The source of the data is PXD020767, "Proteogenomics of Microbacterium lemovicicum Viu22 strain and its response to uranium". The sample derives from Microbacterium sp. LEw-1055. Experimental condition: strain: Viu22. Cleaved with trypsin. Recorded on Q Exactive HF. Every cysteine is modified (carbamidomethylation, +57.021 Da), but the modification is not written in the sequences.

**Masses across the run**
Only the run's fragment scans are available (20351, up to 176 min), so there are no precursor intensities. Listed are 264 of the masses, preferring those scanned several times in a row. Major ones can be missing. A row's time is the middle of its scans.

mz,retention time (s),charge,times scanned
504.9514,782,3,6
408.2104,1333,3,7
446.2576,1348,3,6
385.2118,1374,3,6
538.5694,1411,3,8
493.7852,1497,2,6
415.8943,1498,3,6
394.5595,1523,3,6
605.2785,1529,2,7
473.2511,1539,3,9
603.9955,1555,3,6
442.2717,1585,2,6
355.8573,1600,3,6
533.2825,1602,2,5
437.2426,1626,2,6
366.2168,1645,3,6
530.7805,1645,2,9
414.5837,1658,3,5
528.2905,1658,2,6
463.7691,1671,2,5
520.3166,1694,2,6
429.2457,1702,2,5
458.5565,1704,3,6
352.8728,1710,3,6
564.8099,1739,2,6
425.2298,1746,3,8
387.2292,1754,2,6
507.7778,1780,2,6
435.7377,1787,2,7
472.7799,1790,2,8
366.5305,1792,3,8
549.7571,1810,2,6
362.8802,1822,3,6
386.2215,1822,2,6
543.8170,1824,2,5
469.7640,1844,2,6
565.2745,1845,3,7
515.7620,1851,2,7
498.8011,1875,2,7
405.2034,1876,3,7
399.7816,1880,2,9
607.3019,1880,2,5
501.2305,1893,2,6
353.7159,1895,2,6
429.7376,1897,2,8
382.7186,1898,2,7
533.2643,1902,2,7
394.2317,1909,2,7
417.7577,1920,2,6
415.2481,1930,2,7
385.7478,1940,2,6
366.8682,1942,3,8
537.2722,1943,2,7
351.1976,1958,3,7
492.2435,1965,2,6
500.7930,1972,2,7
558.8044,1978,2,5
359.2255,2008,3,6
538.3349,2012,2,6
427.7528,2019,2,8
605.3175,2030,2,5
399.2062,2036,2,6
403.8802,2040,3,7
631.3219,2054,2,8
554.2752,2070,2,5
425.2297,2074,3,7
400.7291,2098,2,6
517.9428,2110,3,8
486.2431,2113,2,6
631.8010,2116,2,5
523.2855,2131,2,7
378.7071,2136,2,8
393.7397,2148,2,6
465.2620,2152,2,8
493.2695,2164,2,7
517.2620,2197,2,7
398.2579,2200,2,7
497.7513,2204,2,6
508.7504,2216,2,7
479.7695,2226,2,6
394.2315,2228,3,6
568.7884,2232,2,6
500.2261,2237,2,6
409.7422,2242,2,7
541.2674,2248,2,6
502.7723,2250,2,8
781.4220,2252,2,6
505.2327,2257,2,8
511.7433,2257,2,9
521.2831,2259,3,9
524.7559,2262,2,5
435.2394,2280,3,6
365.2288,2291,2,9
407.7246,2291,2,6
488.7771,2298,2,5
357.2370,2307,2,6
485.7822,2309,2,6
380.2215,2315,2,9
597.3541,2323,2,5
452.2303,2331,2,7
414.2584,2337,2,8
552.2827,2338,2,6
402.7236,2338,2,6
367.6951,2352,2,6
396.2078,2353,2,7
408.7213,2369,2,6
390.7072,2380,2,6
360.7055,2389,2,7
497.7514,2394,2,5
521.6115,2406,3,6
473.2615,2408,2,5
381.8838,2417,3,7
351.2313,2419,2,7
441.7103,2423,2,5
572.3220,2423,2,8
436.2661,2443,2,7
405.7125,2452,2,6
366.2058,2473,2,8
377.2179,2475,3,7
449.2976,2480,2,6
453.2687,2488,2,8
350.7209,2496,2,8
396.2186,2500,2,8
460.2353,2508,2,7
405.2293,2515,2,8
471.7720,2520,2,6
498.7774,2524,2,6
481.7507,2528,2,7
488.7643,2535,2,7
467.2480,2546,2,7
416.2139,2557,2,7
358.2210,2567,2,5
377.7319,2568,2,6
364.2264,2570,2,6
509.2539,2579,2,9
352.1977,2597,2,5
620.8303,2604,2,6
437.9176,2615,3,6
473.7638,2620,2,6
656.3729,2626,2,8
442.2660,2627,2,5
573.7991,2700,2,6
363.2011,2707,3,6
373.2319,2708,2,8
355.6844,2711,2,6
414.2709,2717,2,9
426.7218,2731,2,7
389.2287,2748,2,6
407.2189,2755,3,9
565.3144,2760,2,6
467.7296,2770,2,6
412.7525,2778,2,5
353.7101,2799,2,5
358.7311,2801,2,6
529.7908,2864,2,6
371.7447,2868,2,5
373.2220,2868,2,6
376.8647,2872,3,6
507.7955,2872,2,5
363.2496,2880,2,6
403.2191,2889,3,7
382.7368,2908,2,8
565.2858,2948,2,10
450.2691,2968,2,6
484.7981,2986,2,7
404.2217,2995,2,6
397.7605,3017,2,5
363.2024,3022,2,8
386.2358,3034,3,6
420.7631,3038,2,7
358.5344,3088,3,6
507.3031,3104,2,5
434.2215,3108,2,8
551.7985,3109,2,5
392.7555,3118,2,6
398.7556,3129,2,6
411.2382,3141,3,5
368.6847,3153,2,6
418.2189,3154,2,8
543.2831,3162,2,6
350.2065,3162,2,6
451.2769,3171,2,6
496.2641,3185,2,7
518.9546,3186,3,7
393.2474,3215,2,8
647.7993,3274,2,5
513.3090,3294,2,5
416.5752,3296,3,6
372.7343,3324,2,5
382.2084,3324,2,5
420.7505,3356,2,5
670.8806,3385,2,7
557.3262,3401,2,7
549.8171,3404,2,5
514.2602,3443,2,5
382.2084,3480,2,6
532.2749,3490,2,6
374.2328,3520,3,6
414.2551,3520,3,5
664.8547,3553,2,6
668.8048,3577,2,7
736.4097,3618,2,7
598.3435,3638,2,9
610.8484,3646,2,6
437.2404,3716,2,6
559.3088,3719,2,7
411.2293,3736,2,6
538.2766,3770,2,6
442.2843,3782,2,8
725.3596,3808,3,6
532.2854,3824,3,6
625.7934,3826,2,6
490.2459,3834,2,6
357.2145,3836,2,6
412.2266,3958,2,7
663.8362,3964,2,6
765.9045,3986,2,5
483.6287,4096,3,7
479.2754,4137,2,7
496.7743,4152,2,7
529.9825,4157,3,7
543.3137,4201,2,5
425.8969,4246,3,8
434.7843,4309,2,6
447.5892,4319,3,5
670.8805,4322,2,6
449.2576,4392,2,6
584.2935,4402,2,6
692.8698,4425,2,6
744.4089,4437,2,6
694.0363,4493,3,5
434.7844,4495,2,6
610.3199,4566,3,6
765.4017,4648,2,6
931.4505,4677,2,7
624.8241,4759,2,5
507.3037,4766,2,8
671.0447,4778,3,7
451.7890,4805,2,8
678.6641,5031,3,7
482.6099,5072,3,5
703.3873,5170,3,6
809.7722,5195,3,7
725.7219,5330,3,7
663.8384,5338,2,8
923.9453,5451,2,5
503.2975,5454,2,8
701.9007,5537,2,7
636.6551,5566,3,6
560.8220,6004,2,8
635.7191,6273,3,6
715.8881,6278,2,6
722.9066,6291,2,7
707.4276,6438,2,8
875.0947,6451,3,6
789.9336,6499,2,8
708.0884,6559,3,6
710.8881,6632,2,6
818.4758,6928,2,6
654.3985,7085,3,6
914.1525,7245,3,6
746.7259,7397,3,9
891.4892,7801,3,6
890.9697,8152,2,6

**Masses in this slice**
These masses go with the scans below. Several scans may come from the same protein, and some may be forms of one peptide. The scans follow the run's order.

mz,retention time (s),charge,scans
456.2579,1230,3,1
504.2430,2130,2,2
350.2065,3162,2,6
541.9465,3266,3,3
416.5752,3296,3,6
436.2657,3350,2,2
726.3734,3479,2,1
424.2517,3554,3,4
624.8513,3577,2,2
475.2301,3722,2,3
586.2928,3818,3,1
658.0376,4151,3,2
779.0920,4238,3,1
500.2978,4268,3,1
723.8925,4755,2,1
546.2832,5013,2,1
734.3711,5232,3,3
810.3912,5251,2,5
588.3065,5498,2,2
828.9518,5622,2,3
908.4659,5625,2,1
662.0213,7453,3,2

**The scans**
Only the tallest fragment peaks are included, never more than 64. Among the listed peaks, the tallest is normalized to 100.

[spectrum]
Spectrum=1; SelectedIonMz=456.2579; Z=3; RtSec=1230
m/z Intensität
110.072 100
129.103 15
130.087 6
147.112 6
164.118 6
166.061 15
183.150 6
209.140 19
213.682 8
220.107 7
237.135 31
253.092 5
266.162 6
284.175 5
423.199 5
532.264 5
ID: VHVADHPLITHK
Confidence in the match: 90%
Source protein: Uracil phosphoribosyltransferase (upp, A0ACD4B8R1, Microbacterium maritypicum)
Assignments:
mz,ion
110.072,imm H
129.103,y1-H2O
130.087,y1-NH3
147.112,y1
209.140,a2
237.135,b2
253.092,int(DH)
266.162,y2-H2O
284.175,y2
423.199,int(HVAD)

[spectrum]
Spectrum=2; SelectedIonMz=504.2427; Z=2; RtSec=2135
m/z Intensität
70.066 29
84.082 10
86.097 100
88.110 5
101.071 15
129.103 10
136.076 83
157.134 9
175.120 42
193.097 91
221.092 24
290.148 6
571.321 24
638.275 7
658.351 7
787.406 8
ID: GYESPAIDR
Confidence in the match: 99%
Assignments:
mz,ion
70.066,imm P
86.097,imm L/I
136.076,imm Y
175.120,y1
193.097,a2
221.092,b2
290.148,y2
571.321,y5
658.351,y6
787.406,y7

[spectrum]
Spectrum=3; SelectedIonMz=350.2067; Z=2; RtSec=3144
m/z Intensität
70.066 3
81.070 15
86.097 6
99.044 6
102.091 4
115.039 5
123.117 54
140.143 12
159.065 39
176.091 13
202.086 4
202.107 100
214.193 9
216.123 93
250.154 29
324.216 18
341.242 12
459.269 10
ID: no reliable match

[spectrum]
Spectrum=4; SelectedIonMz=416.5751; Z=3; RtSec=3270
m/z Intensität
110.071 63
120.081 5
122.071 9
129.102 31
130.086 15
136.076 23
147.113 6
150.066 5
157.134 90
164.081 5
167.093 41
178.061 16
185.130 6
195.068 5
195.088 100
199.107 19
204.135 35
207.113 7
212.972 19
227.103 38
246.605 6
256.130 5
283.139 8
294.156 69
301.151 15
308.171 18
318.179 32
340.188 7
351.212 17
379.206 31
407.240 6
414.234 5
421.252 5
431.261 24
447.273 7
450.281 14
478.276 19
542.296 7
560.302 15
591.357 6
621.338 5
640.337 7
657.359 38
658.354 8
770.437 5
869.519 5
ID: AIGHVLPELNGK
Confidence in the match: 99%
Assignments:
mz,ion
110.071,imm H
129.102,y1-H2O
130.086,y1-NH3
147.113,y1
157.134,a2
167.093,int(GH-CO)
185.130,b2
195.088,int(GH)
199.107,int(PE-CO)
204.135,y2
227.103,int(PE)
294.156,int(GHV)
301.151,y3-NH3
308.171,int(IGH)
318.179,y3
340.188,int(LPE)
351.212,a4
379.206,b4
407.240,int(IGHV)
414.234,y4-NH3
431.261,y4
447.273,int(HVLP)
450.281,a5
478.276,b5
542.296,y5-H2O
560.302,y5
591.357,b6
640.337,y6-NH3
657.359,y6
770.437,y7
869.519,y8

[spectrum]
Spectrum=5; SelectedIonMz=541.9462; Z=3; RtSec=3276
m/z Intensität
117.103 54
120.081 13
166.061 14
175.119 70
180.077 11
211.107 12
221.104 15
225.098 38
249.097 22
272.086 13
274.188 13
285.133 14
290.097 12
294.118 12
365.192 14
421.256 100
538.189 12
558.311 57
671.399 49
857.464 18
ID: VQHSSDLADIHFVR
Confidence in the match: 99%
Assignments:
mz,ion
120.081,imm F
175.119,y1
211.107,b2-NH3
225.098,int(HS)
272.086,int(SSD-H2O)
274.188,y2
285.133,int(HF)
290.097,int(SSD)
365.192,b3
421.256,y3
558.311,y4
671.399,y5
857.464,y7

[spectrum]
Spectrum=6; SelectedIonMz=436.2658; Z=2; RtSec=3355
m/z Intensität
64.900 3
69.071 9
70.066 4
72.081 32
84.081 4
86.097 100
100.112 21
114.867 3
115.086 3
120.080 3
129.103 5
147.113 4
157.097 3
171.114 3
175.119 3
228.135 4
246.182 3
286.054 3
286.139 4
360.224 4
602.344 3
ID: IGVELNVK
Confidence in the match: 99%
Assignments:
mz,ion
72.081,imm V
84.081,imm K-NH3
86.097,imm L/I
129.103,y1-H2O
147.113,y1
157.097,int(GV)
171.114,b2
228.135,int(LN)
246.182,y2
286.139,int(GVE)
360.224,y3

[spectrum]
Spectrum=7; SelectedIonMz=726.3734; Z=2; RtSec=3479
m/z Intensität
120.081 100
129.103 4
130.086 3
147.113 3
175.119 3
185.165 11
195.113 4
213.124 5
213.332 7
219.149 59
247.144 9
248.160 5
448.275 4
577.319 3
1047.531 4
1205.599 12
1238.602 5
ID: FVGTGGNLEETVTK
Confidence in the match: 90%
Assignments:
mz,ion
120.081,imm F
129.103,y1-H2O
130.086,y1-NH3
147.113,y1
219.149,a2
247.144,b2
248.160,y2
448.275,y4
577.319,y5
1047.531,y10
1205.599,y12

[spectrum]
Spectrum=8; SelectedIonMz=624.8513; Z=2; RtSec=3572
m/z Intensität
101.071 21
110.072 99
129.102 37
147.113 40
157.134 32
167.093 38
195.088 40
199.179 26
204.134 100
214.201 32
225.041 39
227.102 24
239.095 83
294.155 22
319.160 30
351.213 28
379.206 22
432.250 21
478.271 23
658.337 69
Relative to scan 4, the neutral mass is about 0.98 Da heavier. The peaks in common include scan 4's b4, b5, y1 and y2. Moved by the same mass: that scan's y3 to 319.160, y4 to 432.250, y6 to 658.337.
ID: AIGHVLPELN(deam)GK
Confidence in the match: 99%
Assignments:
mz,ion
110.072,imm H
129.102,y1-H2O
147.113,y1
157.134,a2
167.093,int(GH-CO)
195.088,int(GH)
204.134,y2
227.102,int(PE)
294.155,int(GHV)
319.160,y3
351.213,a4
379.206,b4
432.250,y4
478.271,b5
658.337,y6

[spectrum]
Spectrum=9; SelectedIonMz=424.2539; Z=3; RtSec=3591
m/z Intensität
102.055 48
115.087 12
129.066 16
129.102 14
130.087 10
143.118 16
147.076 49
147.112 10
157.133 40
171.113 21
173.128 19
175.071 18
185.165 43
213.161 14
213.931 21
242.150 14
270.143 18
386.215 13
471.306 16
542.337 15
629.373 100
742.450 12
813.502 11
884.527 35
ID: SSLVAAISAARPK
Confidence in the match: 99%
Assignments:
mz,ion
129.102,y1-H2O
130.087,y1-NH3
143.118,int(VA-CO)
147.076,a2
147.112,y1
171.113,int(VA)
175.071,b2
185.165,int(LV-CO)
213.161,int(LV)
242.150,int(VAA)
270.143,b3-H2O
386.215,int(SAAR)
471.306,y4
542.337,y5
629.373,y6
742.450,y7
813.502,y8
884.527,y9

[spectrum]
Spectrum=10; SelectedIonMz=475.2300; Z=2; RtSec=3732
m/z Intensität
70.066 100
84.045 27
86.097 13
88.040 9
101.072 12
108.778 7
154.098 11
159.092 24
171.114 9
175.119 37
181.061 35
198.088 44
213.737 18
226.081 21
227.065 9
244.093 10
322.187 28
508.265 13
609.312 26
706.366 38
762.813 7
ID: QDPTWFR
Confidence in the match: 99%
Source protein: Alpha-amylase (DC432_10575, A0A2T7W8Q8, Microbacterium testaceum)
Assignments:
mz,ion
70.066,imm P
84.045,imm Q-NH3
88.040,imm D
101.072,a1
159.092,imm W
175.119,y1
226.081,b2-H2O
227.065,b2-NH3
244.093,b2
322.187,y2
508.265,y3
609.312,y4
706.366,y5

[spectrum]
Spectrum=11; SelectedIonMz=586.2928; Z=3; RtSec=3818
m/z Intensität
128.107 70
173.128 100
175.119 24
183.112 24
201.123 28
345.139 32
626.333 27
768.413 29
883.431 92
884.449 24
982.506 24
ID: VTVSDAAMVDAATAAHAR
Confidence in the match: 90%
Assignments:
mz,ion
173.128,a2
175.119,y1
183.112,b2-H2O
201.123,b2
345.139,int(SDAA)
626.333,y6
768.413,y8
883.431,y9
982.506,y10

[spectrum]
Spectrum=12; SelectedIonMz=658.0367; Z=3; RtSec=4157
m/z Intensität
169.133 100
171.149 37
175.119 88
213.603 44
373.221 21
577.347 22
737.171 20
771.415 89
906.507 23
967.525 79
ID: VVIAGHIDTVPVNGNLPTR
Confidence in the match: 90%
Assignments:
mz,ion
171.149,a2
175.119,y1
373.221,y3
577.347,b6
771.415,y7
906.507,b9

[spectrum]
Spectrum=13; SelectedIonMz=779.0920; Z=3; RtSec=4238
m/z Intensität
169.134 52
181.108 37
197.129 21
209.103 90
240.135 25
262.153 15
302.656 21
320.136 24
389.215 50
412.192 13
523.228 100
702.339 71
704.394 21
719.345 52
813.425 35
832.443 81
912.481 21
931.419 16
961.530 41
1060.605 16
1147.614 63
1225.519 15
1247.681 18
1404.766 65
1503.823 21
ID: HAEGQPVLVGTVSVEKSELLSR
Confidence in the match: 90%
Assignments:
mz,ion
169.134,int(PV-CO)
181.108,a2
197.129,int(PV)
209.103,b2
262.153,y2
320.136,b3-H2O
523.228,b5
704.394,y6
719.345,b7
832.443,b8
961.530,y8
1060.605,y9
1147.614,y10
1404.766,y13
1503.823,y14
Another precursor seems to contribute: TAGKDPATAVVVYMGGDPTDGNAK (3+, m/z 779.04): y4 389.215, y7 702.339, b10 912.481, y12 1225.519

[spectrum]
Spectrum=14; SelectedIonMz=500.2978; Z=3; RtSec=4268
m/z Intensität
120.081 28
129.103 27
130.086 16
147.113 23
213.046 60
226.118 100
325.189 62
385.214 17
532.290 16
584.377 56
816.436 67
ID: VREFLGNVPQVIK
Confidence in the match: 90%
Assignments:
mz,ion
120.081,imm F
129.103,y1-H2O
130.086,y1-NH3
147.113,y1
226.118,int(PQ)
325.189,int(VPQ)
532.290,b4
584.377,y5
816.436,b7

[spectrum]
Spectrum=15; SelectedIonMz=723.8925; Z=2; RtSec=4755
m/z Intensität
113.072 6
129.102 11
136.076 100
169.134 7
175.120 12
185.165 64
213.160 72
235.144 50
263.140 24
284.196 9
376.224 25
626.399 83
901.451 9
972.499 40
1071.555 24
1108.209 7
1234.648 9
ID: IVYVACDPVALAR
Confidence in the match: 99%
Assignments:
mz,ion
136.076,imm Y
175.120,y1
185.165,a2
213.160,b2
235.144,int(VY-CO)
263.140,int(VY)
284.196,int(VAL)
376.224,b3
626.399,y6
901.451,y8
972.499,y9
1071.555,y10
1234.648,y11

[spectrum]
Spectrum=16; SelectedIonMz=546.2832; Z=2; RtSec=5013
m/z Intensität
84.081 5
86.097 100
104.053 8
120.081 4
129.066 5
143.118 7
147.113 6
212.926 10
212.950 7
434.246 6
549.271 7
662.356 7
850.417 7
ID: AGLGMLDGMVK
Confidence in the match: 99%
Assignments:
mz,ion
84.081,imm K-NH3
86.097,imm L/I
104.053,imm M
129.066,b2
147.113,y1
434.246,y4
549.271,y5
662.356,y6
850.417,y8

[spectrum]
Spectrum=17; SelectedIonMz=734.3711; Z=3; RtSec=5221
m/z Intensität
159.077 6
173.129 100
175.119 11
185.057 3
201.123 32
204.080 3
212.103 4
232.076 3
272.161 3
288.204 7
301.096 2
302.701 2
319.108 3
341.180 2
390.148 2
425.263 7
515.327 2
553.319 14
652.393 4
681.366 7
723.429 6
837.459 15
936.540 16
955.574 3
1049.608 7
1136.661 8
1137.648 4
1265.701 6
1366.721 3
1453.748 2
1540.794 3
ID: TVASACASSTESIVNAVQHLR
Confidence in the match: 98%
Source protein: 3-oxoacyl-[acyl-carrier-protein] synthase 2 (MTE01_25760, A0A4Y3QNB5, Microbacterium testaceum)
Assignments:
mz,ion
159.077,int(AS)
173.129,a2
175.119,y1
201.123,b2
204.080,int(AC-CO)
232.076,int(AC)
272.161,b3
288.204,y2
301.096,int(SAC-H2O)
319.108,int(SAC)
341.180,b4-H2O
425.263,y3
553.319,y4
652.393,y5
723.429,y6
837.459,y7
936.540,y8
1049.608,y9
1136.661,y10
1265.701,y11
1366.721,y12
1453.748,y13
1540.794,y14

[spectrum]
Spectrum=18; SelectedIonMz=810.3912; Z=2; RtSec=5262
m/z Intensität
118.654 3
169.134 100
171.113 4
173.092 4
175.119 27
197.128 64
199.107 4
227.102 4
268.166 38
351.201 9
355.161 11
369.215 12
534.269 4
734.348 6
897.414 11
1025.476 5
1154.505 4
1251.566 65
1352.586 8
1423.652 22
ID: PVATPEQYAEMLDR
Confidence in the match: 99%
Source protein: Fructose-bisphosphate aldolase (DC432_14190, A0A2T7VZ65, Microbacterium testaceum)
Assignments:
mz,ion
169.134,a2
171.113,int(VA)
173.092,int(AT)
175.119,y1
197.128,b2
199.107,int(TP)
227.102,int(PE)
268.166,b3
351.201,b4-H2O
355.161,int(PEQ)
369.215,b4
534.269,y4
734.348,y6
897.414,y7
1025.476,y8
1154.505,y9
1251.566,y10
1423.652,y12

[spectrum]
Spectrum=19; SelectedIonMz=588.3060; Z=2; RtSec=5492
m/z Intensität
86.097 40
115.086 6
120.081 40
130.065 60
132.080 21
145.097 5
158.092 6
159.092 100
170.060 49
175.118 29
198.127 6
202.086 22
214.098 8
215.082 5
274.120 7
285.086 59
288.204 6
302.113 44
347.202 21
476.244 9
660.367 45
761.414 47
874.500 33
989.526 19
ID: WDLTALETAR
Confidence in the match: 99%
Assignments:
mz,ion
86.097,imm L/I
158.092,y1-NH3
159.092,imm W
175.118,y1
274.120,a2
302.113,b2
347.202,y3
476.244,y4
660.367,y6
761.414,y7
874.500,y8
989.526,y9

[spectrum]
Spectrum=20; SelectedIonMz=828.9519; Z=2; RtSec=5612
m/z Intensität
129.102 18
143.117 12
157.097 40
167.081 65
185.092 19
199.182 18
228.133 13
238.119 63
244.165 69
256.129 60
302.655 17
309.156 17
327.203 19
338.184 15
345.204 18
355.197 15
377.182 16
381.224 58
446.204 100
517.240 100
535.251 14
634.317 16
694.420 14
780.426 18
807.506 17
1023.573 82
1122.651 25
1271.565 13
ID: (pyro)-QPAPSAVSEILTVHPK
Confidence in the match: 90%
Assignments:
mz,ion
129.102,y1-H2O
157.097,int(PS-CO)
167.081,int(PS-H2O)
185.092,int(PS)
238.119,int(APS-H2O)
244.165,y2
256.129,int(APS)
338.184,int(TVH)
355.197,int(PSAV)
377.182,b4
381.224,y3
446.204,b5-H2O
517.240,b6-H2O
535.251,b6
634.317,b7
694.420,y6
807.506,y7
1023.573,y9
1122.651,y10

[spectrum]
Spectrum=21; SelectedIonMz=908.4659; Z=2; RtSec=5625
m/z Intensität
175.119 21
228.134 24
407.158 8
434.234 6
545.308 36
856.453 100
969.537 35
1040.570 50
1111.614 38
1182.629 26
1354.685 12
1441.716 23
ID: GGIFSGDAAALPVDEQLR
Confidence in the match: 99%
Assignments:
mz,ion
175.119,y1
228.134,b3
407.158,int(FSGD)
545.308,y4
856.453,y7
969.537,y8
1040.570,y9
1111.614,y10
1182.629,y11
1354.685,y13
1441.716,y14

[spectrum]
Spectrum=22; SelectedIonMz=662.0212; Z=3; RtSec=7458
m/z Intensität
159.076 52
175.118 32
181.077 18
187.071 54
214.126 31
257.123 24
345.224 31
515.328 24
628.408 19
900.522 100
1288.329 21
ID: DADTAAAVANAIGSQLAVAVR
Confidence in the match: 90%
Assignments:
mz,ion
159.076,a2
175.118,y1
187.071,b2
257.123,int(ANA)
345.224,y3
515.328,y5
628.408,y6
900.522,y9

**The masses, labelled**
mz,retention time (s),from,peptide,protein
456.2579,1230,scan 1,VHVADHPLITHK,upp
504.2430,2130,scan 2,GYESPAIDR,-
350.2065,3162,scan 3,unknown,-
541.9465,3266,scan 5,VQHSSDLADIHFVR,-
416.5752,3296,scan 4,AIGHVLPELNGK,-
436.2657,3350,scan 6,IGVELNVK,-
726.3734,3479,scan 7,FVGTGGNLEETVTK,-
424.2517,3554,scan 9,SSLVAAISAARPK,-
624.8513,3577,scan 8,AIGHVLPELN(deam)GK,-
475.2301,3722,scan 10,QDPTWFR,Alpha-amylase (A0A2T7W8Q8)
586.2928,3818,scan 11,VTVSDAAMVDAATAAHAR,-
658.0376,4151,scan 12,VVIAGHIDTVPVNGNLPTR,-
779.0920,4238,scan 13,HAEGQPVLVGTVSVEKSELLSR,-
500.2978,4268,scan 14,VREFLGNVPQVIK,-
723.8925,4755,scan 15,IVYVACDPVALAR,-
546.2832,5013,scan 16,AGLGMLDGMVK,-
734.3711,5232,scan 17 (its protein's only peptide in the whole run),TVASACASSTESIVNAVQHLR,3-oxoacyl-[acyl-carrier-protein] synthase 2 (A0A4Y3QNB5) (rests on one peptide)
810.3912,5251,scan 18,PVATPEQYAEMLDR,Fructose-bisphosphate aldolase (A0A2T7VZ65)
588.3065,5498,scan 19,WDLTALETAR,-
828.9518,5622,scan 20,(pyro)-QPAPSAVSEILTVHPK,-
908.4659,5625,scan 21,GGIFSGDAAALPVDEQLR,-
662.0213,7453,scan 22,DADTAAAVANAIGSQLAVAVR,-